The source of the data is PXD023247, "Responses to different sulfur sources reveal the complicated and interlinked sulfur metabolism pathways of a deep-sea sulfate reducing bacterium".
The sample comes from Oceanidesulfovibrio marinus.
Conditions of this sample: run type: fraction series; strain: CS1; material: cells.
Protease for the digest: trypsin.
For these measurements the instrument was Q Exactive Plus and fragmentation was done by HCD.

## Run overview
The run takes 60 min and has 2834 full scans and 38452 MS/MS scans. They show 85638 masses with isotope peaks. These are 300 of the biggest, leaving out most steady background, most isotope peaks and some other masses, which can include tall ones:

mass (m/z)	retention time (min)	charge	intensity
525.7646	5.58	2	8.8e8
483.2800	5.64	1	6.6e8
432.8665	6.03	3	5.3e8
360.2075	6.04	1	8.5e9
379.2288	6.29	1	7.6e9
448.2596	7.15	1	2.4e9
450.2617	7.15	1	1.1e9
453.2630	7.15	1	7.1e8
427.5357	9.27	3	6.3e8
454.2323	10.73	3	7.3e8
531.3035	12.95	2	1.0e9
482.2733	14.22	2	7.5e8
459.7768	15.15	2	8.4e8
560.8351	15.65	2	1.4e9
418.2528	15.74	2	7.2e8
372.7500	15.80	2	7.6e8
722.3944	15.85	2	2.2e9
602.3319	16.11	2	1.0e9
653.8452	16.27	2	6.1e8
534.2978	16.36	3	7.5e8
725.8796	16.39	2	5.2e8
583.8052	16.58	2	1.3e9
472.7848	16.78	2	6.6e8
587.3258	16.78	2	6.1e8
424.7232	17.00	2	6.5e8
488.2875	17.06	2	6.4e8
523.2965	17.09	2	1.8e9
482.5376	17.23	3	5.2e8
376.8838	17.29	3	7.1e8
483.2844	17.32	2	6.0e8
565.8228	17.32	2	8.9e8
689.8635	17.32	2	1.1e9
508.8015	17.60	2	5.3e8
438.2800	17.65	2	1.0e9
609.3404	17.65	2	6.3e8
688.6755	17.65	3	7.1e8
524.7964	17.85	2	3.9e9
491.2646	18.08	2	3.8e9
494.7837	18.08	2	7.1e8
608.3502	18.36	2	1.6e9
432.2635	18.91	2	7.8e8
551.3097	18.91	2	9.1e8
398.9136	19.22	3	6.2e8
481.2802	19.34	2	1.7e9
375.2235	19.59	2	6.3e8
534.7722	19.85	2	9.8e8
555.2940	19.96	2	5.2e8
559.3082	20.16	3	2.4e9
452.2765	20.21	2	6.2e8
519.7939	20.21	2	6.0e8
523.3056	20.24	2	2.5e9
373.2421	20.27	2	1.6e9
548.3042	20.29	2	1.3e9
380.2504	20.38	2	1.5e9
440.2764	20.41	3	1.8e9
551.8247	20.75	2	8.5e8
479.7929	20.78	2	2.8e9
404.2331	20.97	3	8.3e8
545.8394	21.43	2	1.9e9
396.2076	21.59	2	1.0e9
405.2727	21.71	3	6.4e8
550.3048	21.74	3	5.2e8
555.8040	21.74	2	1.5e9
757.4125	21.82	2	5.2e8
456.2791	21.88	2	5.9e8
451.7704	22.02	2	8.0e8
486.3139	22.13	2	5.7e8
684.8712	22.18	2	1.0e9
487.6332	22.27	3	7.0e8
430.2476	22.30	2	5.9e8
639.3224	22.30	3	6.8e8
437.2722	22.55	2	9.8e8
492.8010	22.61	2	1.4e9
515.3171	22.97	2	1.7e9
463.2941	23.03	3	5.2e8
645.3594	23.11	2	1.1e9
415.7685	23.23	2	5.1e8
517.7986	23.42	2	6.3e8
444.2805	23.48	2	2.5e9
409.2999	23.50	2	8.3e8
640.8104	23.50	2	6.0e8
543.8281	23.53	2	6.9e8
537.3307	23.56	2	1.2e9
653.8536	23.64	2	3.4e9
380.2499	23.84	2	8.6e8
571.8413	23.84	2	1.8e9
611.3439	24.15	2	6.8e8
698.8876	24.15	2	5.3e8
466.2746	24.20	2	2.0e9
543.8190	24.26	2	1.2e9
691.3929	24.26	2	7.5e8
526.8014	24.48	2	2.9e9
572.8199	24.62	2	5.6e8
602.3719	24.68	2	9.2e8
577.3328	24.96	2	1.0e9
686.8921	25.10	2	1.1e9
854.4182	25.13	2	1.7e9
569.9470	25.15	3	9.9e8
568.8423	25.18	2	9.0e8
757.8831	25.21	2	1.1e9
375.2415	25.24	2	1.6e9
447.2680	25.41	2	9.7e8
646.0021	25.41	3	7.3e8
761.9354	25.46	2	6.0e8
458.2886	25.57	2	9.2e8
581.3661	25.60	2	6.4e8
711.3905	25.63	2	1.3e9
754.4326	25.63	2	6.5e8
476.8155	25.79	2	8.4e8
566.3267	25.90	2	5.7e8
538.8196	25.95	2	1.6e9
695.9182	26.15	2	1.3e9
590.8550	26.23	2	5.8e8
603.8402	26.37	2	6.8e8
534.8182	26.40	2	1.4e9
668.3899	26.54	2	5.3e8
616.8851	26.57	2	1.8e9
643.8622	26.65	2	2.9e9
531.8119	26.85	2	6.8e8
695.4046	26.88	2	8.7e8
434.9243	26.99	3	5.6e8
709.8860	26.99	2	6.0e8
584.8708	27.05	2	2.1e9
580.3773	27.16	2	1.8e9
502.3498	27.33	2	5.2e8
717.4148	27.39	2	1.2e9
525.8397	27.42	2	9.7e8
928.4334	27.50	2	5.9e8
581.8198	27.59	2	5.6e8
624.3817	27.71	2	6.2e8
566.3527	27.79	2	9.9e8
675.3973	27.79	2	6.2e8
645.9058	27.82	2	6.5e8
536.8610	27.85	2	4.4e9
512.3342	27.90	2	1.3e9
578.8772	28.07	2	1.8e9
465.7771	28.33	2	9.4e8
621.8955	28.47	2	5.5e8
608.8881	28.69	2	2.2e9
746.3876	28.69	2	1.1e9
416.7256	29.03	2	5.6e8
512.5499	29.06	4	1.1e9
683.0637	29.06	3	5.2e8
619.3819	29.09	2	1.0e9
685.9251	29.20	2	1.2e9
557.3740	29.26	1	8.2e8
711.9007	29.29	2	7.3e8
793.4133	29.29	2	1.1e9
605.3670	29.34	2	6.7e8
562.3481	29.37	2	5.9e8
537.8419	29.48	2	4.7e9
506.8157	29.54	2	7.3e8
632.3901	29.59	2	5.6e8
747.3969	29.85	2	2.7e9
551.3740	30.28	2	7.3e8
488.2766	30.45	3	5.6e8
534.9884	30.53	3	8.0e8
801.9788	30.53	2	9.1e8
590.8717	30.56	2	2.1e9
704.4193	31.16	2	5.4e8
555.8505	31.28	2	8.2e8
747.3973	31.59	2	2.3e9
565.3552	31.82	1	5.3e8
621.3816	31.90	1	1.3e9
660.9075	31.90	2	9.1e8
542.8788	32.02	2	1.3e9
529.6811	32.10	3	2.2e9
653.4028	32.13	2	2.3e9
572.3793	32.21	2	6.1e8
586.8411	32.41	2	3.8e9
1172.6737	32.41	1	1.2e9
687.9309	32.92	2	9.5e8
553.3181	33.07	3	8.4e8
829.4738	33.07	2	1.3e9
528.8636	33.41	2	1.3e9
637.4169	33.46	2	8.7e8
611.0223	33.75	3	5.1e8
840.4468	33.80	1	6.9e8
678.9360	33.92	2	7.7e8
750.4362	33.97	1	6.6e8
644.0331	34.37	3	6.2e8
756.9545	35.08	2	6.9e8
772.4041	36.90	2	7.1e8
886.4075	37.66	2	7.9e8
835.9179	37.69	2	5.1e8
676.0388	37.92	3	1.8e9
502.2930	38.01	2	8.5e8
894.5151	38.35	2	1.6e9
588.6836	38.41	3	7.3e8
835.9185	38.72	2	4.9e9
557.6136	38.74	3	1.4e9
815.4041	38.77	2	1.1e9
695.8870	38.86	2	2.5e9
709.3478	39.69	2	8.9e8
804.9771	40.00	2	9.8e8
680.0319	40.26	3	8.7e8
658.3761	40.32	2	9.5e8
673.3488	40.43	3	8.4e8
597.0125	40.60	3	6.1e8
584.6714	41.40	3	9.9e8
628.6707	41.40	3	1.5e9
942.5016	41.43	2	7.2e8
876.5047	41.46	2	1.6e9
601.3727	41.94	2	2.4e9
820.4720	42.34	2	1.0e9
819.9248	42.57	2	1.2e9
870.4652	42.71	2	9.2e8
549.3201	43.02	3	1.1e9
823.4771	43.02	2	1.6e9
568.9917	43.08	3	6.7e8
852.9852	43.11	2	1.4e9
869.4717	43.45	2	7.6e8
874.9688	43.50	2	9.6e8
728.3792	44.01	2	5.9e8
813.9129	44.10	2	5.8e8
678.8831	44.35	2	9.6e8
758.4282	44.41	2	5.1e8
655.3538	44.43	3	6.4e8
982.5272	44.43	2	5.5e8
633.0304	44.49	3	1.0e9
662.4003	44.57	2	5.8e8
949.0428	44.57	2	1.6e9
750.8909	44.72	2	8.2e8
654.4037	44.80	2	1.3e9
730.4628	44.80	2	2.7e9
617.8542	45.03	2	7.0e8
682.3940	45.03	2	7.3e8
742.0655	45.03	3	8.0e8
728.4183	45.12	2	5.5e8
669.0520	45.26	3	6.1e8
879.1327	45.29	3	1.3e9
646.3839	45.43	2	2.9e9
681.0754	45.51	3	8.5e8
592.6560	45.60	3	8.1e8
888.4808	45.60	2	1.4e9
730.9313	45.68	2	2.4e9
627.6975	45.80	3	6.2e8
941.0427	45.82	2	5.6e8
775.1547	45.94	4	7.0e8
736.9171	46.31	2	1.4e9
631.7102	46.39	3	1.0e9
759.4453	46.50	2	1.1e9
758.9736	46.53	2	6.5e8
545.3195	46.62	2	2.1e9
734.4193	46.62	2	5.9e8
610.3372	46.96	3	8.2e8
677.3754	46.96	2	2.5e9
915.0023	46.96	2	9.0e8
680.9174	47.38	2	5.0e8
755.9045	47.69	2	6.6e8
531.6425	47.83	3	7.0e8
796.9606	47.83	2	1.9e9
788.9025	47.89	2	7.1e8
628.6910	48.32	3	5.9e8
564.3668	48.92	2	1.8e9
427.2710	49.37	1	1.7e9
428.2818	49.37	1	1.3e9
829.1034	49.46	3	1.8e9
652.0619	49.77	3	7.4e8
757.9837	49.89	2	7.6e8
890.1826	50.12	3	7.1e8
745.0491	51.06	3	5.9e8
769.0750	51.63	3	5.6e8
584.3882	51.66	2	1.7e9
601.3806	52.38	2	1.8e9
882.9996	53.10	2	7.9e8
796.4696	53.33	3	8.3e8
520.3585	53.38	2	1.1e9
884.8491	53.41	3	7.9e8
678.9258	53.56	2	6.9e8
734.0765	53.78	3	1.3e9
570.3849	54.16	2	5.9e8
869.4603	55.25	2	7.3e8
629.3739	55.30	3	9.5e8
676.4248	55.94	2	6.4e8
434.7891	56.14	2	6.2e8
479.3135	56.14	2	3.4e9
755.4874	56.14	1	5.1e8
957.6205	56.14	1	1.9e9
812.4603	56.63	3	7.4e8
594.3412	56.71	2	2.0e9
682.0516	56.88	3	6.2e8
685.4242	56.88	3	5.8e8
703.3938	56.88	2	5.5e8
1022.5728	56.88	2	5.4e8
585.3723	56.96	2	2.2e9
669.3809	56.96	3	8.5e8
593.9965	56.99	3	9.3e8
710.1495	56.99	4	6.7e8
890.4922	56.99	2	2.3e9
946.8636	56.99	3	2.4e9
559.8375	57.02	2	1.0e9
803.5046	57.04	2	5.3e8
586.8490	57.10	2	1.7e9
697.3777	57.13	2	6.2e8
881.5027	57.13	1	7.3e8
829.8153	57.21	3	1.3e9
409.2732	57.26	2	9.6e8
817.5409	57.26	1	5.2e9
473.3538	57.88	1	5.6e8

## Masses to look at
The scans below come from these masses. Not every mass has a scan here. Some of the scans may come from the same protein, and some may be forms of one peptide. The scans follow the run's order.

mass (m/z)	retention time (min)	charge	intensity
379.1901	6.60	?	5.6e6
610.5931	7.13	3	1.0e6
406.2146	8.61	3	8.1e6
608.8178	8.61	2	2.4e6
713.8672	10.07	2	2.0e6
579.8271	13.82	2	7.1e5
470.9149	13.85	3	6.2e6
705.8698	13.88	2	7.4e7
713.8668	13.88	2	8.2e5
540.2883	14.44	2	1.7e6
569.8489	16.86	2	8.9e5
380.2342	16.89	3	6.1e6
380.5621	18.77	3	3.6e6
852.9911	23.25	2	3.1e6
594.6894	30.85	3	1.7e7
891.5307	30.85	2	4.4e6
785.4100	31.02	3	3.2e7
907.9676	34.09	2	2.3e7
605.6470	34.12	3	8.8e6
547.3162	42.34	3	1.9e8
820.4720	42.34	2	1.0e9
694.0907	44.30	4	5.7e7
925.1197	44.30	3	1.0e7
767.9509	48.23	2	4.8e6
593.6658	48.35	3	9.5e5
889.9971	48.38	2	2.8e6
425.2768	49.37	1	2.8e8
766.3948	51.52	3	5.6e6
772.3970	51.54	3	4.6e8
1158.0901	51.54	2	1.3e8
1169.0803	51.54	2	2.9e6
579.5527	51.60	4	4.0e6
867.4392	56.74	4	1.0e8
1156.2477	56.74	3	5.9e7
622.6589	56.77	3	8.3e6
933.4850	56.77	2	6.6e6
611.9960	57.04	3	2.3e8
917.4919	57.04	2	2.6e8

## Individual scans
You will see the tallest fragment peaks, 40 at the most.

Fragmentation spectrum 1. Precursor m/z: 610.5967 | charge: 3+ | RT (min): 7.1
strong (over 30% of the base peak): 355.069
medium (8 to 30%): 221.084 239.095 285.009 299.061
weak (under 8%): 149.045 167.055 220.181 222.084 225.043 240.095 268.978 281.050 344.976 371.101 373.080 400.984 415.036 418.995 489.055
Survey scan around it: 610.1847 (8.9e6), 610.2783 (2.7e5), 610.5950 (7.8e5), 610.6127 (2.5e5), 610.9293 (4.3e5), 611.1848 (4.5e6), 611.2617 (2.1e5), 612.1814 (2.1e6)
Proposed peptide: unidentified

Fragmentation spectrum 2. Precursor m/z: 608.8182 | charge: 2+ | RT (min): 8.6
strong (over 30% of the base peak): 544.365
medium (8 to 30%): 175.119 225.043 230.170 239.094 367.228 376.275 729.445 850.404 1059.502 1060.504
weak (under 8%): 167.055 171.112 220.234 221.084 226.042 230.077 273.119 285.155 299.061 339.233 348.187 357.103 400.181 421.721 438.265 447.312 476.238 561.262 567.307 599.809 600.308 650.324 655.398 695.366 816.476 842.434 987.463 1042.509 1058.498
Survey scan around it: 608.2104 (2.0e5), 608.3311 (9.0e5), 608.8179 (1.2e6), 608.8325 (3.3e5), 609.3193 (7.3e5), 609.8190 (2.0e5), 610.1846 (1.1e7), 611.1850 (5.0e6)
Proposed peptide: [TMT6plex]-HAEQFAER (almost certain, 99%)
From: Bacterioferritin (DQK91_16975, A0A6P1ZEG7)
Ions assigned:
mz,ion
175.119,y1
230.170,intact tag
367.228,b1
850.404,y7
348.187,b4++
1042.509,b7
567.307,b3
695.366,b4
650.324,y5
438.265,b2
421.721,b5++
842.434,b5
599.809,precursor-H2O++
600.308,precursor-NH3++
339.233,a1

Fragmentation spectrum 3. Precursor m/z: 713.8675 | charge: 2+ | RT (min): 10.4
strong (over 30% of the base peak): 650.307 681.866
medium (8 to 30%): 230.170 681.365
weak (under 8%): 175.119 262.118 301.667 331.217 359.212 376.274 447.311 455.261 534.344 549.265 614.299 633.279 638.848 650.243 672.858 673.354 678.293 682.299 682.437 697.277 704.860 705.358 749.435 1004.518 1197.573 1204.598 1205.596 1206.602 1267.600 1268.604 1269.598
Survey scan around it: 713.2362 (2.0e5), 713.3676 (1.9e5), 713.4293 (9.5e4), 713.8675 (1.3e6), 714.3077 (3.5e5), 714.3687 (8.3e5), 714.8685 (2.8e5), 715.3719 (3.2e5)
Proposed peptide: [TMT6plex]-EM[Oxidation]GDNTSAK[TMT6plex] (highly likely, 90%)
From: Bacterioferritin (DQK91_16975, A0A6P1ZEG7)
Ions assigned:
mz,ion
681.866,precursor-CH4SO++
230.170,intact tag
749.435,y5
359.212,b1
376.274,y1
614.299,b4-CH4SO
331.217,a1
705.358,precursor-H2O++ M+1
678.293,b4
534.344,y3
704.860,precursor-H2O++
447.311,y2
1004.518,y8-CH4SO

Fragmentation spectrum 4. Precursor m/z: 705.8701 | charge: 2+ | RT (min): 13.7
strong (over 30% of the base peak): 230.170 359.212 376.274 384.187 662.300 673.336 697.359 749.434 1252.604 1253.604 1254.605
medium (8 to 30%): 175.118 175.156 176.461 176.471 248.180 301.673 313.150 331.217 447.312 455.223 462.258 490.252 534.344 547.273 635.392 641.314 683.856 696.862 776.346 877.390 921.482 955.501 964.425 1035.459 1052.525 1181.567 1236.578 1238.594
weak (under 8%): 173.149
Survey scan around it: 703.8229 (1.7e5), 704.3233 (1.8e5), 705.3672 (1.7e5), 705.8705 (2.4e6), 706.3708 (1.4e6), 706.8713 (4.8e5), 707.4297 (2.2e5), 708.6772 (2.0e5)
Against scan 3, the neutral mass is about 15.99 Da lighter. The peaks in common include that scan's b1, y1, y2, y3 and y5. Moved by the same mass: that scan's b4 to 662.300.
Proposed peptide: [TMT6plex]-EMGDNTSAK[TMT6plex] (almost certain, 99%)
From: Bacterioferritin (DQK91_16975, A0A6P1ZEG7)
Ions assigned:
mz,ion
230.170,intact tag
662.300,b4
359.212,b1
749.434,y5
376.274,y1
697.359,precursor-NH3++
696.862,precursor-H2O++
534.344,y3
921.482,y7
490.252,b2
1052.525,y8
331.217,a1
447.312,y2
1035.459,b8
547.273,b3
635.392,y4
776.346,b5
877.390,b6
964.425,b7
462.258,a2

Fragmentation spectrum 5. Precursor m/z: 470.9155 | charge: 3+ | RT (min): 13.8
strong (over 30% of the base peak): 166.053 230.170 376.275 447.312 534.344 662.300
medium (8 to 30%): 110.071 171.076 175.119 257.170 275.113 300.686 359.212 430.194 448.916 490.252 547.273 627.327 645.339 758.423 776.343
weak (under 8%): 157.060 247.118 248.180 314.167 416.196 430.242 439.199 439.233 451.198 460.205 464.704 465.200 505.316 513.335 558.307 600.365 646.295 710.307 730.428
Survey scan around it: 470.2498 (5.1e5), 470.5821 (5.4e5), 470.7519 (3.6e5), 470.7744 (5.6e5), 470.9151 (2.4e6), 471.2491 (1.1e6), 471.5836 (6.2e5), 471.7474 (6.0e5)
Same neutral mass as scan 4, at another charge and at about the same time. The peaks in common include scan 4's b1, b2, b3, b4, b5, y1, y2 and y3.
Proposed peptide: [TMT6plex]-EMGDNTSAK[TMT6plex] (almost certain, 99%)
From: Bacterioferritin (DQK91_16975, A0A6P1ZEG7)
Ions assigned:
mz,ion
376.275,y1
447.312,y2
534.344,y3
662.300,b4
230.170,intact tag
776.343,b5
547.273,b3
490.252,b2
359.212,b1

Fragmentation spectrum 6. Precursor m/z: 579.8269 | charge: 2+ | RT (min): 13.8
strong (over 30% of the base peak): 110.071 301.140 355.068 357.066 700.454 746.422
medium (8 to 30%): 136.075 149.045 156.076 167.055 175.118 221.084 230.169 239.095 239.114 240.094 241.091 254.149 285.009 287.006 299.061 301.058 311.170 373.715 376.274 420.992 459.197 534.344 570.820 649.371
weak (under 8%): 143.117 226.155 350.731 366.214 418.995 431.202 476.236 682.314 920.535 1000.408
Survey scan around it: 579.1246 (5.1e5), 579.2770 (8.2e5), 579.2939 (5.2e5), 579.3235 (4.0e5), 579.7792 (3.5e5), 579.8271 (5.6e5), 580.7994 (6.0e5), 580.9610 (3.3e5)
Proposed peptide: HTGYPGGIK[TMT6plex] (about even, 40%)
From: Large ribosomal subunit protein uL13 (rplM, A0A6P1ZMX9), if the peptide is right
Ions assigned:
mz,ion
110.071,imm H
700.454,y5
376.274,y1
239.114,b2
230.169,intact tag
570.820,precursor-H2O++
459.197,b4
136.075,imm Y
431.202,a4
920.535,y7
350.731,y5++

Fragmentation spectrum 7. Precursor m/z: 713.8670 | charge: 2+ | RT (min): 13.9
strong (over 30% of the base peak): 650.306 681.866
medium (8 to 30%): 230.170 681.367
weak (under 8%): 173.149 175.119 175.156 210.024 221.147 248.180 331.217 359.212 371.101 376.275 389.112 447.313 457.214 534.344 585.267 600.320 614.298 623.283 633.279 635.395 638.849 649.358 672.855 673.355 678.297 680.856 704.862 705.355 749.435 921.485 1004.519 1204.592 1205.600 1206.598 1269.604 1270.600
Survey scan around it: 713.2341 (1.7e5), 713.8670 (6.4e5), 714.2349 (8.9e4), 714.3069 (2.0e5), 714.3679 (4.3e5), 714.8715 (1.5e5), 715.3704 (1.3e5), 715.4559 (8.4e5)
The same precursor as scan 3, but 3 min later. Shared peaks include scan 3's b1, b4, y1, y2, y3 and y5.
Proposed peptide: [TMT6plex]-EM[Oxidation]GDNTSAK[TMT6plex] (highly likely, 90%)
From: Bacterioferritin (DQK91_16975, A0A6P1ZEG7)
Ions assigned:
mz,ion
681.866,precursor-CH4SO++
230.170,intact tag
376.275,y1
359.212,b1
749.435,y5
678.297,b4
705.355,precursor-NH3++
331.217,a1
614.298,b4-CH4SO
704.862,precursor-H2O++
921.485,y7
534.344,y3
1004.519,y8-CH4SO
447.313,y2
635.395,y4

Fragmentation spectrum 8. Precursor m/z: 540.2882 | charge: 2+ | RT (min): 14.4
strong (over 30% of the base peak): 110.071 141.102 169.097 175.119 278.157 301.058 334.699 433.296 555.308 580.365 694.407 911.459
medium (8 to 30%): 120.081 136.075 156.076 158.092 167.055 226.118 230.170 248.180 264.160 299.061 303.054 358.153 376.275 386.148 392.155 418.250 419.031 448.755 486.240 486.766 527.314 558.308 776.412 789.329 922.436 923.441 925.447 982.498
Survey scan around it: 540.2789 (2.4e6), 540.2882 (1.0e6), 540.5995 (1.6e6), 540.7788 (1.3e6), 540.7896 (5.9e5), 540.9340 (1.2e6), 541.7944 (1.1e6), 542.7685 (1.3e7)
Proposed peptide: [TMT6plex]-AEQFAER (about even, 50%)
From: Bacterioferritin (DQK91_16975, A0A6P1ZEG7), if the peptide is right
Ions assigned:
mz,ion
175.119,y1
230.170,intact tag
776.412,b5
120.081,imm F
558.308,b3
158.092,y1-NH3

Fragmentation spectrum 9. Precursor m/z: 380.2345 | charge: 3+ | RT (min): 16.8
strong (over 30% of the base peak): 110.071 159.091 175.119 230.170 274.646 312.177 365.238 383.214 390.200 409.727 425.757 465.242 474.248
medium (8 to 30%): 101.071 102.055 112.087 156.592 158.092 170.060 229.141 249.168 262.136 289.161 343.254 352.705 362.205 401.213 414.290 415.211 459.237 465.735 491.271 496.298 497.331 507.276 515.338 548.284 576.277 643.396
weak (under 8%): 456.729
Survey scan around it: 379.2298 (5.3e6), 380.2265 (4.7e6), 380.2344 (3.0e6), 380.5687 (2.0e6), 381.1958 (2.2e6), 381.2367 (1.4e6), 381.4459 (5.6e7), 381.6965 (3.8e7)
Proposed peptide: [TMT6plex]-LATQIAHR (almost certain, 99%)
From: Large ribosomal subunit protein uL13 (rplM, A0A6P1ZMX9)
Ions assigned:
mz,ion
175.119,y1
383.214,y3
312.177,y2
110.071,imm H
230.170,intact tag
414.290,b2
343.254,b1
496.298,y4
515.338,b3
643.396,b4
497.331,b3-H2O
101.071,imm Q
156.592,y2++
112.087,imm R-NH3
158.092,y1-NH3

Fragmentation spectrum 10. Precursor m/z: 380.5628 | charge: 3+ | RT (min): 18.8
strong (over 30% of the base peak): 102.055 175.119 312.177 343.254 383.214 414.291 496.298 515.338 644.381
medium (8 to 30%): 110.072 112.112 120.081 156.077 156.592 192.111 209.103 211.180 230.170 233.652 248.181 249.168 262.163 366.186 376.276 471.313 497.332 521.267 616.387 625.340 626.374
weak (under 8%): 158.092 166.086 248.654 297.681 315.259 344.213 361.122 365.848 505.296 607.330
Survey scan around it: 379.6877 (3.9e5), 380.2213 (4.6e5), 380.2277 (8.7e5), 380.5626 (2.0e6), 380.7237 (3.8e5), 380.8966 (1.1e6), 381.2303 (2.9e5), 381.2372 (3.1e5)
Compared with scan 9, this peptide measures about 0.98 Da heavier. Shared peaks include scan 9's b1, b2, b3, y1, y2, y2++, y3 and y4. Shifted by that mass: scan 9's b4 to 644.381.
Proposed peptide: [TMT6plex]-LATQ[Deamidated]IAHR (almost certain, 99%)
From: Large ribosomal subunit protein uL13 (rplM, A0A6P1ZMX9)
Ions assigned:
mz,ion
383.214,y3
175.119,y1
644.381,b4
414.291,b2
515.338,b3
343.254,b1
496.298,y4
312.177,y2
110.072,imm H
230.170,intact tag
497.332,b3-H2O
156.592,y2++
192.111,y3++
616.387,a4
209.103,internal AH
366.186,y3-NH3
625.340,y5
626.374,b4-H2O
315.259,a1
248.654,y4++
158.092,y1-NH3

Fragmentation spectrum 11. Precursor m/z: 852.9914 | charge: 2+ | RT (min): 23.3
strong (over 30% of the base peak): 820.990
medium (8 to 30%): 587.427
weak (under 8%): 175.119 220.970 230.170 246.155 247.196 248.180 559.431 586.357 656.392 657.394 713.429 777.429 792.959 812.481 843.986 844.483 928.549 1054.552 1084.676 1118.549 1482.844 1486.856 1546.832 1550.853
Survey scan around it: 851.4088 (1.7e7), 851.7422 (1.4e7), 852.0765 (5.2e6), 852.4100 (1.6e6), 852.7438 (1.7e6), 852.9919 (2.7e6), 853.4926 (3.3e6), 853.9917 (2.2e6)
Proposed peptide: [TMT6plex]-K[TMT6plex]PEDAIM[Oxidation]TAVR (more likely than not, 70%)
From: Large ribosomal subunit protein uL13 (rplM, A0A6P1ZMX9), if the peptide is right
Ions assigned:
mz,ion
820.990,precursor-CH4SO++
587.427,b1
928.549,b4
175.119,y1
230.170,intact tag
1054.552,y10-CH4SO
844.483,precursor-NH3++
713.429,y7-CH4SO
1118.549,y10
777.429,y7
843.986,precursor-H2O++
559.431,a1

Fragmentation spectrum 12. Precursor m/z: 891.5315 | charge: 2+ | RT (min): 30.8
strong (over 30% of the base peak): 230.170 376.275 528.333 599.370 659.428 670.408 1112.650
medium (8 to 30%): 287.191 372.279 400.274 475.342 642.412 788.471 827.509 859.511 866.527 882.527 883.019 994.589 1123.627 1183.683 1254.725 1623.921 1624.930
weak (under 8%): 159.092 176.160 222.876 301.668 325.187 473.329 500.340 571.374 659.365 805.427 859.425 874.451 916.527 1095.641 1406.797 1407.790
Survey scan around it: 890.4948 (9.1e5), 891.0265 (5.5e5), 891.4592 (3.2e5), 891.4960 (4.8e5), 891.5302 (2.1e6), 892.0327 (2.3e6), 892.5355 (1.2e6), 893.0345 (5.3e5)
Proposed peptide: [TMT6plex]-GLQAAPVQEPSVK[TMT6plex] (almost certain, 99%)
From: TVP38/TMEM64 family membrane protein (DQK91_10565, A0A6P1ZGA2)
Ions assigned:
mz,ion
670.408,b5
659.428,y4
1112.650,y8
376.275,y1
599.370,b4
230.170,intact tag
528.333,b3
1123.627,b9
400.274,b2
883.019,precursor-NH3++
1183.683,y9
642.412,a5
866.527,b7
788.471,y5
994.589,b8
372.279,a2
287.191,b1
475.342,y2
882.527,precursor-H2O++
1254.725,y10
916.527,y6
571.374,a4
500.340,a3
325.187,internal PVQ

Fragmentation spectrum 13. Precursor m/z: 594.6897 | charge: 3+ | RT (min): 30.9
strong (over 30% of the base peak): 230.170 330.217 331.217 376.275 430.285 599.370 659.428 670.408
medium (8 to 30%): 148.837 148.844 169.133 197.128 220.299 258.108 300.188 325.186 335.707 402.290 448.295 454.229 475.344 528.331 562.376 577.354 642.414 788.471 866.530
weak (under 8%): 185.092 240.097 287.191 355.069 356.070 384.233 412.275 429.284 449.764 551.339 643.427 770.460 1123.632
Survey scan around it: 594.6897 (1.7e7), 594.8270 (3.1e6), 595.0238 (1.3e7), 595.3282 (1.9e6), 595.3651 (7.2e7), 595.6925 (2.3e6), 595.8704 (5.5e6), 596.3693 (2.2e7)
The same neutral mass as scan 12, at another charge and at about the same time. Recurring here: scan 12's b4, b5, b7, b9, y1, y2, y4 and y5.
Proposed peptide: [TMT6plex]-GLQAAPVQEPSVK[TMT6plex] (almost certain, 99%)
From: TVP38/TMEM64 family membrane protein (DQK91_10565, A0A6P1ZGA2)
Ions assigned:
mz,ion
670.408,b5
659.428,y4
230.170,intact tag
376.275,y1
330.217,y4++
599.370,b4
325.186,internal PVQ
562.376,y3
169.133,internal PV-CO
258.108,internal QE
475.344,y2
528.331,b3
866.530,b7
197.128,internal PV
454.229,internal PVQE
788.471,y5
642.414,a5
287.191,b1
240.097,internal QE-H2O
1123.632,b9
185.092,internal PS
449.764,y6-H2O++
770.460,y5-H2O

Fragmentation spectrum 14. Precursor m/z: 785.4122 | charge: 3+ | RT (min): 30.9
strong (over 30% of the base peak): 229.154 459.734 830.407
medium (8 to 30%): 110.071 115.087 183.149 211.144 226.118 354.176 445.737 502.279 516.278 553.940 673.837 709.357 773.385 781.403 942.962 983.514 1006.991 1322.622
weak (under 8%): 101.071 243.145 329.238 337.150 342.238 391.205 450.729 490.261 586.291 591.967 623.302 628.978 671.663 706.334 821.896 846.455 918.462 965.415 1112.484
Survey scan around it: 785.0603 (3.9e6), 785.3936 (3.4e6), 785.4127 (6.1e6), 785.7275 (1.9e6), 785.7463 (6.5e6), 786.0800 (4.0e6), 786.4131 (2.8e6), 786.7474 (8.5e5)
Proposed peptide: [TMT6plex]-VYAGPEHPHEAQNPQQLPL (almost certain, 99%)
From: Large ribosomal subunit protein uL13 (rplM, A0A6P1ZMX9)
Ions assigned:
mz,ion
229.154,y2
830.407,b13++
226.118,internal PQ
354.176,internal PQQ
773.385,b12++
1006.991,b16++
942.962,b15++
983.514,b7
709.357,b11++
110.071,imm H
211.144,y2-H2O
673.837,b10++
101.071,imm Q
342.238,y3
821.896,b13-NH3++
846.455,b6
329.238,b1

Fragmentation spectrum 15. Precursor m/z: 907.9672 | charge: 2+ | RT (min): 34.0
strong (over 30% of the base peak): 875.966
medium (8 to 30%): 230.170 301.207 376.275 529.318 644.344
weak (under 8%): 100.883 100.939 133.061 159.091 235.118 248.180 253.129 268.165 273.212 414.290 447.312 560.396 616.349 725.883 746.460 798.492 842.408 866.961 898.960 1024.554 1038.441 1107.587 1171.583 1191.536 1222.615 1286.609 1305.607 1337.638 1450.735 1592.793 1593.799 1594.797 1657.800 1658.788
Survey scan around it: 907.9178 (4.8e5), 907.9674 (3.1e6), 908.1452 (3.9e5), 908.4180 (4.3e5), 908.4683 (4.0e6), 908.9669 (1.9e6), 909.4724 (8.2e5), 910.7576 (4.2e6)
Proposed peptide: [TMT6plex]-ALDDM[Oxidation]DYGELAK[TMT6plex] (almost certain, 99%)
From: Bacterioferritin (DQK91_16975, A0A6P1ZEG7)
Ions assigned:
mz,ion
875.966,precursor-CH4SO++
230.170,intact tag
644.344,b4
529.318,b3
376.275,y1
301.207,b1
842.408,b6-CH4SO
447.312,y2
414.290,b2
898.960,precursor-H2O++
560.396,y3
1107.587,y8-CH4SO
1222.615,y9-CH4SO
746.460,y5
273.212,a1
1286.609,y9
616.349,a4
1024.554,y7
1171.583,y8
1191.536,b9-CH4SO
1337.638,y10-CH4SO

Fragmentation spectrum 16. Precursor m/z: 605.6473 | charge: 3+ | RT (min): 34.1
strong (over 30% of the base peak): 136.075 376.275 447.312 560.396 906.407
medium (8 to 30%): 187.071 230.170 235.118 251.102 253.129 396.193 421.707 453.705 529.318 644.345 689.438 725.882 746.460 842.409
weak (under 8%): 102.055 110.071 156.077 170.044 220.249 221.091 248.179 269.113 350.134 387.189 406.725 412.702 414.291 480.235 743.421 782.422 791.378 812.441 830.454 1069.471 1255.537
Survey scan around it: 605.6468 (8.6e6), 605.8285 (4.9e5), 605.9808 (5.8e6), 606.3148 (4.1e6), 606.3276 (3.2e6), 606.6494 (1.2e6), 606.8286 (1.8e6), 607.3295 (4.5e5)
The same neutral mass as scan 15, at another charge and at about the same time. Shared peaks include that scan's b2, b3, b4, y1, y2, y3 and y5.
Proposed peptide: [TMT6plex]-ALDDM[Oxidation]DYGELAK[TMT6plex] (almost certain, 99%)
From: Bacterioferritin (DQK91_16975, A0A6P1ZEG7)
Ions assigned:
mz,ion
136.075,imm Y
447.312,y2
376.275,y1
906.407,b6
560.396,y3
746.460,y5
644.345,b4
842.409,b6-CH4SO
230.170,intact tag
187.071,internal GE
529.318,b3
689.438,y4
102.055,imm E
791.378,b5
1255.537,b9
221.091,internal YG
350.134,internal YGE
414.291,b2
1069.471,b7

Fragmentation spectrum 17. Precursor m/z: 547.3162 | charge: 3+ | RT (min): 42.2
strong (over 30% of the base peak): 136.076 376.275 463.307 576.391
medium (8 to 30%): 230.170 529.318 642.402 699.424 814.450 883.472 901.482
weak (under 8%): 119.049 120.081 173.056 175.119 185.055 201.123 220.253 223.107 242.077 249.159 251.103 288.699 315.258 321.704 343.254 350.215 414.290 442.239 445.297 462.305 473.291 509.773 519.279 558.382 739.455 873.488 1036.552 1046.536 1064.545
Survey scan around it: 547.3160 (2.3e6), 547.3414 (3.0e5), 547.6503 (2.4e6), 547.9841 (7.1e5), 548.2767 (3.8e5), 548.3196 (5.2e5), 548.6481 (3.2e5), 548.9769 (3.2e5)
Proposed peptide: [TMT6plex]-IADLGDSYLSK[TMT6plex] (almost certain, 99%)
From: Bacterioferritin (DQK91_16975, A0A6P1ZEG7)
Ions assigned:
mz,ion
136.076,imm Y
463.307,y2
576.391,y3
376.275,y1
529.318,b3
901.482,b7
883.472,b7-H2O
814.450,b6
642.402,b4
230.170,intact tag
699.424,b5
223.107,internal SY-CO
1064.545,b8
343.254,b1
739.455,y4
1046.536,b8-H2O
414.290,b2
558.382,y3-H2O
1036.552,a8
251.103,internal SY
201.123,internal LS
445.297,y2-H2O
173.056,internal GD
873.488,a7
288.699,y3++
315.258,a1

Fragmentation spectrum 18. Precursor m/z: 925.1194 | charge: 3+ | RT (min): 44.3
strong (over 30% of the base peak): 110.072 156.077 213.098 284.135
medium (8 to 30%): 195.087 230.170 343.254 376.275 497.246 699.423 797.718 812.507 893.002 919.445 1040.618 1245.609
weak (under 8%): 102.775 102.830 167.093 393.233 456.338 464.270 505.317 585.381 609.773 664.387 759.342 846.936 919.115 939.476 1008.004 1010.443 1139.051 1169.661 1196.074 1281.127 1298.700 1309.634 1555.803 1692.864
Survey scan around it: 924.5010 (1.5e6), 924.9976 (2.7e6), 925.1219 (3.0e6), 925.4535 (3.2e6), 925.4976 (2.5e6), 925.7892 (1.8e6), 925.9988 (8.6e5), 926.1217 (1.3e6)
Proposed peptide: [TMT6plex]-LLENIIDEEQEHANHFDNVAGH (almost certain, 99%)
From: Bacterioferritin (DQK91_16975, A0A6P1ZEG7)
Ions assigned:
mz,ion
156.077,y1
213.098,y2
110.072,imm H
284.135,y3
230.170,intact tag
812.507,b5
1040.618,b7
699.423,b4
919.445,precursor-NH3+++
195.087,y2-H2O
343.254,b1
497.246,y5
1245.609,b19++
1309.634,b21++
1196.074,b18++
1139.051,b17++
939.476,b14++
585.381,b3
609.773,y11++
1281.127,b20++
456.338,b2
846.936,b12++
919.115,precursor-H2O+++
1008.004,b15++
1298.700,b9
759.342,y7
1555.803,b11
1010.443,y9
1692.864,b12
1169.661,b8

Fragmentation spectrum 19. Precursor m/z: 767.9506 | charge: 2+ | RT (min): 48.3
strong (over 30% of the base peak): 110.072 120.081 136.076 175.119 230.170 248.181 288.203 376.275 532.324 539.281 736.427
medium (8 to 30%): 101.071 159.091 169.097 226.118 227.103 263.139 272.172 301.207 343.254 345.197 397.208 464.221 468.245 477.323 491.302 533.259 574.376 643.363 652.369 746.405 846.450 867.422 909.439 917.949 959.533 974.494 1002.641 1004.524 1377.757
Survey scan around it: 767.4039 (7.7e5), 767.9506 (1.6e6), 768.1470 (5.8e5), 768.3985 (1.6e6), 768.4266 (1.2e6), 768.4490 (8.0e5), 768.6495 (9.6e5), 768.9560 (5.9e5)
Proposed peptide: [TMT6plex]-GMDGLELLTK[TMT6plex] (less likely, 35%)
From: Sigma-54-dependent Fis family transcriptional regulator (DQK91_20225, A0A6P1ZF02), if the peptide is right
Ions assigned:
mz,ion
230.170,intact tag
376.275,y1
533.259,b3
1002.641,y7
477.323,y2

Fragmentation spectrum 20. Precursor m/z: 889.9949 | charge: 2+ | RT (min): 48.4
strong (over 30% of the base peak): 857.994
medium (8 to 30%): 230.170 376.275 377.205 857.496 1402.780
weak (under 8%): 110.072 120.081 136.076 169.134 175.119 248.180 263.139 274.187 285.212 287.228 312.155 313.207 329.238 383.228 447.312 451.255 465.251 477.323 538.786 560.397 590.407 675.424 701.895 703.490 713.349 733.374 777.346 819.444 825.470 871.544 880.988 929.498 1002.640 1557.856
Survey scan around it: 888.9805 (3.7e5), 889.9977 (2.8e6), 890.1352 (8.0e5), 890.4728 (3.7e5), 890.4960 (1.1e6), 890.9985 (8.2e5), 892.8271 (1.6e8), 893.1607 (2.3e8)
Proposed peptide: [TMT6plex]-M[Oxidation]PGMDGLELLTK[TMT6plex] (almost certain, 99%)
From: Sigma-54-dependent Fis family transcriptional regulator (DQK91_20225, A0A6P1ZF02)
Ions assigned:
mz,ion
857.994,precursor-CH4SO++
230.170,intact tag
377.205,b1
376.275,y1
1402.780,y11
1002.640,y7
713.349,b5-CH4SO
477.323,y2
701.895,y11++
703.490,y4
777.346,b5
590.407,y3
880.988,precursor-H2O++
Likely also present: [TMT6plex]-QLDM[Oxidation]PVFASSTEMNPVDIAK[TMT6plex] (3+, m/z 889.80): y2 447.312, y3 560.397, y4 675.424, b4 733.374, y6 871.544, b6 929.498

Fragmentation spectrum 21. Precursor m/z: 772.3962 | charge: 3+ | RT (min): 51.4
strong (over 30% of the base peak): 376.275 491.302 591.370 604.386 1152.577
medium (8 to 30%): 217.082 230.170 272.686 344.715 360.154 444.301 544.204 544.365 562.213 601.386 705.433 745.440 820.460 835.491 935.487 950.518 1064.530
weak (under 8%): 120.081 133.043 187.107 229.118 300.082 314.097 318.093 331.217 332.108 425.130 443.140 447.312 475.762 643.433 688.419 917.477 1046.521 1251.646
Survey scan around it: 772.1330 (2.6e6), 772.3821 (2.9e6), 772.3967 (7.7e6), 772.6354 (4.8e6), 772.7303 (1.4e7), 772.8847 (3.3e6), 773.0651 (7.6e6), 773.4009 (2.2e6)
Proposed peptide: [TMT6plex]-TIFPFDSDVEDDTIDK[TMT6plex] (almost certain, 99%)
From: Bacterioferritin (DQK91_16975, A0A6P1ZEG7)
Ions assigned:
mz,ion
491.302,y2
591.370,b3
376.275,y1
1152.577,b8
604.386,y3
444.301,b2
360.154,internal PFD
562.213,internal PFDSD
230.170,intact tag
705.433,y4
217.082,internal DT
950.518,b6
835.491,b5
1064.530,y7
935.487,y6
820.460,y5
1251.646,b9
688.419,b4
1046.521,y7-H2O
300.082,internal DSD-H2O
331.217,b1
332.108,internal DDT
120.081,imm F
229.118,internal VE
917.477,y6-H2O
318.093,internal DSD
314.097,internal DDT-H2O

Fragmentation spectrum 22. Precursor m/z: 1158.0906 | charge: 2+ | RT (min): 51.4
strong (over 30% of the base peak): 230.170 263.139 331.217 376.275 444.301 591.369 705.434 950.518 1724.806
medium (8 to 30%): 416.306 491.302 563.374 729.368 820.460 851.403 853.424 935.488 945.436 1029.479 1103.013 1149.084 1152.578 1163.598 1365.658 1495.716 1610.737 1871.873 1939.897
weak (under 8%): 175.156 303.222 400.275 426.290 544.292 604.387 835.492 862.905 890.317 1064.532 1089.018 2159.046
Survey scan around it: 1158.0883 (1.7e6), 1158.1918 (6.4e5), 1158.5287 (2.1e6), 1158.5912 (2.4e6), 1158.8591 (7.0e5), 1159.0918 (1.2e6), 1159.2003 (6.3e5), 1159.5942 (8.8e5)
The same neutral mass as scan 21, in a different charge state and at about the same time. Shared peaks include scan 21's b8, y1, y2, y3, y4, y5, y6 and y7.
Proposed peptide: [TMT6plex]-TIFPFDSDVEDDTIDK[TMT6plex] (almost certain, 99%)
From: Bacterioferritin (DQK91_16975, A0A6P1ZEG7)
Ions assigned:
mz,ion
376.275,y1
591.369,b3
444.301,b2
230.170,intact tag
331.217,b1
950.518,b6
705.434,y4
1724.806,y13
1365.658,y10
820.460,y5
491.302,y2
1149.084,precursor-H2O++
563.374,a3
1163.598,y8
416.306,a2
1152.578,b8
1939.897,b15
1871.873,y14
1610.737,b12
935.488,y6
1495.716,b11
426.290,b2-H2O
1064.532,y7
604.387,y3
303.222,a1
835.492,b5
862.905,y13++

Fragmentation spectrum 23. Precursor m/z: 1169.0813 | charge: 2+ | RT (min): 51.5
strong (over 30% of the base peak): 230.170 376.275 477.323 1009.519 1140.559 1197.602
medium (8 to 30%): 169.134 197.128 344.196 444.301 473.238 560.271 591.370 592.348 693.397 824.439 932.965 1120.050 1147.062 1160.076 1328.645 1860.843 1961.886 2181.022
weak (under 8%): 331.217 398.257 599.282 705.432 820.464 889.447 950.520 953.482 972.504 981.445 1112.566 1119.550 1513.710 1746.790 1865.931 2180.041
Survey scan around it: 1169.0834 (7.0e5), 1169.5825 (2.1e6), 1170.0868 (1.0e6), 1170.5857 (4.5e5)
Proposed peptide: [TMT6plex]-TIFPFDSDVEDDTIDK[TMT6plex] and a sodium ion in place of a proton (+21.982 Da), position not fixed by the fragments (about even, 40%)
From: Bacterioferritin (DQK91_16975, A0A6P1ZEG7), if the peptide is right
Ions assigned:
mz,ion
376.275,y1
230.170,intact tag
1160.076,precursor-H2O++
591.370,b3
444.301,b2
1961.886,b15
972.504,b6
1746.790,y13
705.432,y4
331.217,b1
820.464,y5

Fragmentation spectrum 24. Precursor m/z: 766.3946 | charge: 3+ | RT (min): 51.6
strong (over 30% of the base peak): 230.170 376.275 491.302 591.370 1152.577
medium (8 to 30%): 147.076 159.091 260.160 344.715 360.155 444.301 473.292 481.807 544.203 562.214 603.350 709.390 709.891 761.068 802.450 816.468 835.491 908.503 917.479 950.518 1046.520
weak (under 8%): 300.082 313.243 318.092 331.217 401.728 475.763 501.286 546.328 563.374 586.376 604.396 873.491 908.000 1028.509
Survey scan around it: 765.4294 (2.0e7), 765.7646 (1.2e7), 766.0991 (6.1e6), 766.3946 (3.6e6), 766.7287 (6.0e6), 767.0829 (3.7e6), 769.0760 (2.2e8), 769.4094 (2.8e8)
Proposed peptide: [TMT6plex]-TIFPFDSDVEDDT[Dehydrated]IDK[TMT6plex] (about even, 50%); alternatively [TMT6plex]-TIFPFDSDVEDD[Dehydrated]TIDK[TMT6plex] (less likely, 30%); alternatively [TMT6plex]-TIFPFDSDVEDDTID[Dehydrated]K[TMT6plex] (less likely, 5%)
From: Bacterioferritin (DQK91_16975, A0A6P1ZEG7)
Ions assigned under the best match:
mz,ion
591.370,b3
230.170,intact tag
491.302,y2
1152.577,b8
376.275,y1
444.301,b2
360.155,internal PFD
917.479,y6
1046.520,y7
802.450,y5
562.214,internal PFDSD
950.518,b6
835.491,b5
473.292,y2-H2O
1028.509,y7-H2O
300.082,internal DSD-H2O
331.217,b1
563.374,a3
586.376,y3-H2O
318.092,internal DSD
401.728,y5++

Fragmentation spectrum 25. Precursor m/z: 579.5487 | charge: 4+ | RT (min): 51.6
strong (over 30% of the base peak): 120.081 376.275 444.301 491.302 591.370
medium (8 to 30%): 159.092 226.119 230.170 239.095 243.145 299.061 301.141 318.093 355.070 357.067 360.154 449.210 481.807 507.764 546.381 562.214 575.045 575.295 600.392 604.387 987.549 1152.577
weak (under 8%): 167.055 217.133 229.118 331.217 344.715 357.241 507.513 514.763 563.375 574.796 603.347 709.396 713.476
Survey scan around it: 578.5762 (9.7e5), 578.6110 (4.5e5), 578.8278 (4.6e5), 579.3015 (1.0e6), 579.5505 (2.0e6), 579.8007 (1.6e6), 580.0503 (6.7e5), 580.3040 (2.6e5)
Same neutral mass as scan 22, at another charge and at about the same time. The peaks in common include scan 22's b1, b2, b3, b8, y1, y2 and y3.
Proposed peptide: [TMT6plex]-TIFPFDSDVEDDTIDK[TMT6plex] (highly likely, 90%)
From: Bacterioferritin (DQK91_16975, A0A6P1ZEG7)
Ions assigned:
mz,ion
491.302,y2
591.370,b3
376.275,y1
444.301,b2
120.081,imm F
360.154,internal PFD
575.295,precursor-NH3++++
604.387,y3
230.170,intact tag
575.045,precursor-H2O++++
1152.577,b8
562.214,internal PFDSD
318.093,internal DSD
331.217,b1
563.375,a3
229.118,internal VE

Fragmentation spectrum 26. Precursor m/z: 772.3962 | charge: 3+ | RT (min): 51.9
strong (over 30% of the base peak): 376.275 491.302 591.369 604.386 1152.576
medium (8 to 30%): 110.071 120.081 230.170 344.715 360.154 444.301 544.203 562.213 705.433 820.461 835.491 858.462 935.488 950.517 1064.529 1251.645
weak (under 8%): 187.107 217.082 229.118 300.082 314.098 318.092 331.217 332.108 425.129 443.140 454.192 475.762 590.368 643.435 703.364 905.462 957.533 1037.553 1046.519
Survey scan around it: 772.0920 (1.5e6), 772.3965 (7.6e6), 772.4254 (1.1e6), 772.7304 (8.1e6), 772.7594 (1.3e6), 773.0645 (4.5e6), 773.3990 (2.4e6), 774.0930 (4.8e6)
The same precursor as scan 21. Shared peaks include that scan's b9, y1, y2, y3, y4, y5, y6 and y7.
Proposed peptide: [TMT6plex]-TIFPFDSDVEDDTIDK[TMT6plex] (almost certain, 99%)
From: Bacterioferritin (DQK91_16975, A0A6P1ZEG7)
Ions assigned:
mz,ion
491.302,y2
591.369,b3
376.275,y1
1152.576,b8
604.386,y3
444.301,b2
360.154,internal PFD
562.213,internal PFDSD
230.170,intact tag
935.488,y6
705.433,y4
950.517,b6
120.081,imm F
835.491,b5
1064.529,y7
820.461,y5
1251.645,b9
229.118,internal VE
1046.519,y7-H2O
300.082,internal DSD-H2O
331.217,b1
217.082,internal DT
318.092,internal DSD
314.098,internal DDT-H2O
332.108,internal DDT
1037.553,b7

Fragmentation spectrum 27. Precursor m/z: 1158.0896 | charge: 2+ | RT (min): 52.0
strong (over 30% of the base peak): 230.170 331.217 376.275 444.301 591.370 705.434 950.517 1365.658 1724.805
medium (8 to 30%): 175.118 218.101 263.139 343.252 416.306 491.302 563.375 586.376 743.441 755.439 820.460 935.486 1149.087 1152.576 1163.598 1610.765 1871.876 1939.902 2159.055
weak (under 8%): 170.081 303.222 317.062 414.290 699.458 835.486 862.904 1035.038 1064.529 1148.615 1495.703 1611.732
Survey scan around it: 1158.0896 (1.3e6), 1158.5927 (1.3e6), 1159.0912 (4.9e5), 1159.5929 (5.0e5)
The same neutral mass as scan 25, in a different charge state and at about the same time. Shared peaks include that scan's b1, b2, b3, b8, y1 and y2.
Proposed peptide: [TMT6plex]-TIFPFDSDVEDDTIDK[TMT6plex] (almost certain, 99%)
From: Bacterioferritin (DQK91_16975, A0A6P1ZEG7)
Ions assigned:
mz,ion
376.275,y1
591.370,b3
444.301,b2
230.170,intact tag
331.217,b1
950.517,b6
1724.805,y13
705.434,y4
1365.658,y10
1149.087,precursor-H2O++
820.460,y5
563.375,a3
1163.598,y8
491.302,y2
1152.576,b8
1939.902,b15
416.306,a2
1871.876,y14
586.376,y3-H2O
935.486,y6
1495.703,b11
862.904,y13++
1064.529,y7
303.222,a1
835.486,b5

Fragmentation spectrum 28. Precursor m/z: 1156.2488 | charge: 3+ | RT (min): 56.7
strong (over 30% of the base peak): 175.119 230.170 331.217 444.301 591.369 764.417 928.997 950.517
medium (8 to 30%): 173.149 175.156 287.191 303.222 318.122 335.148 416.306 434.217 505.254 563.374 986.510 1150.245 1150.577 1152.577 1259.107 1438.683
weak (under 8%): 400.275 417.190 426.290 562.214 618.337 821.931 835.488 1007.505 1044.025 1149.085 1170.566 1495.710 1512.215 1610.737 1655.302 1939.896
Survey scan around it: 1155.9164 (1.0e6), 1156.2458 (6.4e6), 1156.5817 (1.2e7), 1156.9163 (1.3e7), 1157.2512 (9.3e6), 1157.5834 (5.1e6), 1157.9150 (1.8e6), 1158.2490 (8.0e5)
Against scan 21, this peptide measures about 1151.56 Da heavier. Shared peaks include scan 21's b1, b2, b3, b5, b6 and b8.
Proposed peptide: [TMT6plex]-TIFPFDSDVEDDTIDK[TMT6plex]YNQFLAVC[Carbamidomethyl]R (almost certain, 99%)
From: Bacterioferritin (DQK91_16975, A0A6P1ZEG7)
Ions assigned:
mz,ion
591.369,b3
764.417,y10++
444.301,b2
331.217,b1
230.170,intact tag
928.997,y13++
950.517,b6
175.119,y1
986.510,y14++
1150.577,precursor-NH3+++
335.148,y2
505.254,y4
416.306,a2
1438.683,y22++
563.374,a3
1259.107,y19++
1152.577,b8
318.122,y2-NH3
303.222,a1
434.217,y3
1150.245,precursor-H2O+++
1610.737,b12
426.290,b2-H2O
618.337,y5
1044.025,y15++
1512.215,y23++
1939.896,b15
821.931,y11++
1007.505,y8
1495.710,b11
1170.566,y9
562.214,internal PFDSD
417.190,y3-NH3
1149.085,b16++
835.488,b5

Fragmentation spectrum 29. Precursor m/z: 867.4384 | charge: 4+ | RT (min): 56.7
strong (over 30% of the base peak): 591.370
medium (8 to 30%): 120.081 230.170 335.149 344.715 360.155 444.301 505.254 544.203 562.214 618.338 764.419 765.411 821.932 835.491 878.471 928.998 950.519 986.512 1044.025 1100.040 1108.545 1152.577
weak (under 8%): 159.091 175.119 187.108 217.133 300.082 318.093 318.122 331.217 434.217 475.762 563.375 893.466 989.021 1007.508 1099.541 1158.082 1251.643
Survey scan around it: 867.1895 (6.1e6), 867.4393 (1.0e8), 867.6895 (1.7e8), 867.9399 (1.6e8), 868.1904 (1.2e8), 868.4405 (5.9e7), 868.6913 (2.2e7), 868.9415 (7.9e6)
Same neutral mass as scan 28, at another charge and at about the same time. Shared peaks include scan 28's y4, y5, y8, y10++, y11++, y13++, y14++ and y15++.
Proposed peptide: [TMT6plex]-TIFPFDSDVEDDTIDK[TMT6plex]YNQFLAVC[Carbamidomethyl]R (almost certain, 99%)
From: Bacterioferritin (DQK91_16975, A0A6P1ZEG7)
Ions assigned:
mz,ion
591.370,b3
360.155,internal PFD
1152.577,b8
1108.545,y16++
444.301,b2
1044.025,y15++
562.214,internal PFDSD
765.411,y6
764.419,y10++
821.932,y11++
505.254,y4
618.338,y5
835.491,b5
950.519,b6
928.998,y13++
986.512,y14++
230.170,intact tag
120.081,imm F
335.149,y2
1100.040,y16-NH3++
878.471,y12++
434.217,y3
175.119,y1
1007.508,y8
1158.082,y17++
300.082,internal DSD-H2O
893.466,y7
1099.541,y16-H2O++
563.375,a3
331.217,b1
318.093,internal DSD
318.122,y2-NH3
1251.643,b9

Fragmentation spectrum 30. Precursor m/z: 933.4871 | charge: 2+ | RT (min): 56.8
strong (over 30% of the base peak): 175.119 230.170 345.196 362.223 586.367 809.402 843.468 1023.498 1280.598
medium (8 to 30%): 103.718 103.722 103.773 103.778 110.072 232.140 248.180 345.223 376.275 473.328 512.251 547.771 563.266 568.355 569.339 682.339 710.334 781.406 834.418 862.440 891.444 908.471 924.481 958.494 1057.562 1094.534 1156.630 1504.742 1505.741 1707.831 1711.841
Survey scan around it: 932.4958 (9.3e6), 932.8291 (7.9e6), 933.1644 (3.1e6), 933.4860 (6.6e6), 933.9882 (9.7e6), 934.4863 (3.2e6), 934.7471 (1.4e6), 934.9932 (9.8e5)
Proposed peptide: [TMT6plex]-DW[Dioxidation]FVVDAADQILGR (highly likely, 90%)
From: Large ribosomal subunit protein uL13 (rplM, A0A6P1ZMX9)
Ions assigned:
mz,ion
586.367,y5
843.468,y8
1023.498,b6
230.170,intact tag
1280.598,b9
809.402,b4
345.196,b1
175.119,y1
710.334,b3
908.471,b5
1057.562,y10
958.494,y9
563.266,b2
924.481,precursor-H2O++
682.339,a3
1156.630,y11
569.339,y5-NH3
232.140,y2
1094.534,b7
781.406,a4
345.223,y3

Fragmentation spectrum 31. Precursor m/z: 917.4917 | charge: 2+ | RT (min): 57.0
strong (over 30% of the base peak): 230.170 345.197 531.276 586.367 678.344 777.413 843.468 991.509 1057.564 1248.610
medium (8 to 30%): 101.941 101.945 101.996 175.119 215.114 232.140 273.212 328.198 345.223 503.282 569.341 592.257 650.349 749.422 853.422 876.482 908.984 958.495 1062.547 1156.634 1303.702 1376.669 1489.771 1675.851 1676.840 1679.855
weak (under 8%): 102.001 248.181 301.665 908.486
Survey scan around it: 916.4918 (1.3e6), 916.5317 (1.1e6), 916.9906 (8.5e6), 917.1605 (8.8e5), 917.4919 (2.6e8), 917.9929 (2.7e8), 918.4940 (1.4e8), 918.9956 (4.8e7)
Relative to scan 30, the neutral mass is about 31.99 Da lighter. Recurring here: scan 30's y1, y2, y3, y5, y8, y9, y10 and y11. Moved by the same mass: scan 30's b2 to 531.276, b3 to 678.344, b4 to 777.413, b5 to 876.482, b6 to 991.509.
Proposed peptide: [TMT6plex]-DWFVVDAADQILGR (almost certain, 99%)
From: Large ribosomal subunit protein uL13 (rplM, A0A6P1ZMX9)
Ions assigned:
mz,ion
345.197,b1
586.367,y5
843.468,y8
991.509,b6
678.344,b3
777.413,b4
531.276,b2
230.170,intact tag
1248.610,b9
1057.564,y10
876.482,b5
958.495,y9
1156.634,y11
175.119,y1
503.282,a2
650.349,a3
1303.702,y12
232.140,y2
749.422,a4
328.198,y3-NH3
908.984,precursor-H2O++ M+1
1062.547,b7
215.114,y2-NH3
1376.669,b10
569.341,y5-NH3
345.223,y3
908.486,precursor-H2O++

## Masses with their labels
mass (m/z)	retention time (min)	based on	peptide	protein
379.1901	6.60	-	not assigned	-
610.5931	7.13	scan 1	not assigned	-
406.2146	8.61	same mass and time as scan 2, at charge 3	[TMT6plex]-HAEQFAER	Bacterioferritin (A0A6P1ZEG7)
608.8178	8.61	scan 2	[TMT6plex]-HAEQFAER	Bacterioferritin (A0A6P1ZEG7)
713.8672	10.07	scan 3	[TMT6plex]-EM[Oxidation]GDNTSAK[TMT6plex]	Bacterioferritin (A0A6P1ZEG7)
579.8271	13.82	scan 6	HTGYPGGIK[TMT6plex] (only a guess)	rplM, if the peptide is right
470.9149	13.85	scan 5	[TMT6plex]-EMGDNTSAK[TMT6plex]	Bacterioferritin (A0A6P1ZEG7)
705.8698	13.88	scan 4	[TMT6plex]-EMGDNTSAK[TMT6plex]	Bacterioferritin (A0A6P1ZEG7)
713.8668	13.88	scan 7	[TMT6plex]-EM[Oxidation]GDNTSAK[TMT6plex]	Bacterioferritin (A0A6P1ZEG7)
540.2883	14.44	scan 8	[TMT6plex]-AEQFAER (only a guess)	Bacterioferritin (A0A6P1ZEG7), if the peptide is right
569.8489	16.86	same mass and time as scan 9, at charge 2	[TMT6plex]-LATQIAHR	rplM
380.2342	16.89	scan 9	[TMT6plex]-LATQIAHR	rplM
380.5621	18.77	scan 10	[TMT6plex]-LATQ[Deamidated]IAHR	rplM
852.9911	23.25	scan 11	[TMT6plex]-K[TMT6plex]PEDAIM[Oxidation]TAVR (uncertain)	rplM, if the peptide is right
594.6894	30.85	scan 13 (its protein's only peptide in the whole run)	[TMT6plex]-GLQAAPVQEPSVK[TMT6plex]	TVP38/TMEM64 family membrane protein (A0A6P1ZGA2) (rests on one peptide)
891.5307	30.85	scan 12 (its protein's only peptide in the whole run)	[TMT6plex]-GLQAAPVQEPSVK[TMT6plex]	TVP38/TMEM64 family membrane protein (A0A6P1ZGA2) (rests on one peptide)
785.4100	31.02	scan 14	[TMT6plex]-VYAGPEHPHEAQNPQQLPL	rplM
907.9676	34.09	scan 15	[TMT6plex]-ALDDM[Oxidation]DYGELAK[TMT6plex]	Bacterioferritin (A0A6P1ZEG7)
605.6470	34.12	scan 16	[TMT6plex]-ALDDM[Oxidation]DYGELAK[TMT6plex]	Bacterioferritin (A0A6P1ZEG7)
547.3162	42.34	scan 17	[TMT6plex]-IADLGDSYLSK[TMT6plex]	Bacterioferritin (A0A6P1ZEG7)
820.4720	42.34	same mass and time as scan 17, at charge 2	[TMT6plex]-IADLGDSYLSK[TMT6plex]	Bacterioferritin (A0A6P1ZEG7)
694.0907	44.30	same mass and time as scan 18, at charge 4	[TMT6plex]-LLENIIDEEQEHANHFDNVAGH	Bacterioferritin (A0A6P1ZEG7)
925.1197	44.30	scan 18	[TMT6plex]-LLENIIDEEQEHANHFDNVAGH	Bacterioferritin (A0A6P1ZEG7)
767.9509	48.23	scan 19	[TMT6plex]-GMDGLELLTK[TMT6plex] (only a guess)	Sigma-54-dependent Fis family transcriptional regulator (A0A6P1ZF02), if the peptide is right
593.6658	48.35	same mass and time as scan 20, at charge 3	[TMT6plex]-M[Oxidation]PGMDGLELLTK[TMT6plex]	Sigma-54-dependent Fis family transcriptional regulator (A0A6P1ZF02)
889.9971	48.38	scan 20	[TMT6plex]-M[Oxidation]PGMDGLELLTK[TMT6plex]	Sigma-54-dependent Fis family transcriptional regulator (A0A6P1ZF02)
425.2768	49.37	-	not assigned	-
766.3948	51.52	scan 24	[TMT6plex]-TIFPFDSDVEDDT[Dehydrated]IDK[TMT6plex] (site uncertain)	Bacterioferritin (A0A6P1ZEG7)
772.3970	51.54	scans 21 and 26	[TMT6plex]-TIFPFDSDVEDDTIDK[TMT6plex]	Bacterioferritin (A0A6P1ZEG7)
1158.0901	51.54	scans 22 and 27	[TMT6plex]-TIFPFDSDVEDDTIDK[TMT6plex]	Bacterioferritin (A0A6P1ZEG7)
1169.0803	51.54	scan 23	[TMT6plex]-TIFPFDSDVEDDTIDK[TMT6plex] plus a sodium ion in place of a proton (+21.982 Da), site not determined (only a guess)	Bacterioferritin (A0A6P1ZEG7), if the peptide is right
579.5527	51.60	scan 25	[TMT6plex]-TIFPFDSDVEDDTIDK[TMT6plex]	Bacterioferritin (A0A6P1ZEG7)
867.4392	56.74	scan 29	[TMT6plex]-TIFPFDSDVEDDTIDK[TMT6plex]YNQFLAVC[Carbamidomethyl]R	Bacterioferritin (A0A6P1ZEG7)
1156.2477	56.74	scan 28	[TMT6plex]-TIFPFDSDVEDDTIDK[TMT6plex]YNQFLAVC[Carbamidomethyl]R	Bacterioferritin (A0A6P1ZEG7)
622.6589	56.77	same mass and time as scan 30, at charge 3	[TMT6plex]-DW[Dioxidation]FVVDAADQILGR	rplM
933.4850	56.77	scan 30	[TMT6plex]-DW[Dioxidation]FVVDAADQILGR	rplM
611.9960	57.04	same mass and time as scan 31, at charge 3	[TMT6plex]-DWFVVDAADQILGR	rplM
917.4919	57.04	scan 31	[TMT6plex]-DWFVVDAADQILGR	rplM

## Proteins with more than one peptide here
- Scans 2, 3, 4, 5, 7, 15, 16, 17, 18, 21, 22, 24, 25, 26, 27, 28 and 29: 7 peptides of Bacterioferritin (DQK91_16975, A0A6P1ZEG7). These scans cover residues 34-45, 57-64 and 88-154 of its 176 residues. Scans 8 and 23 may belong here too.
- Scans 9, 10, 14, 30 and 31: 3 peptides of Large ribosomal subunit protein uL13 (rplM, A0A6P1ZMX9). These scans cover residues 14-35 and 124-142 of its 142 residues. Scans 6 and 11 may belong here too.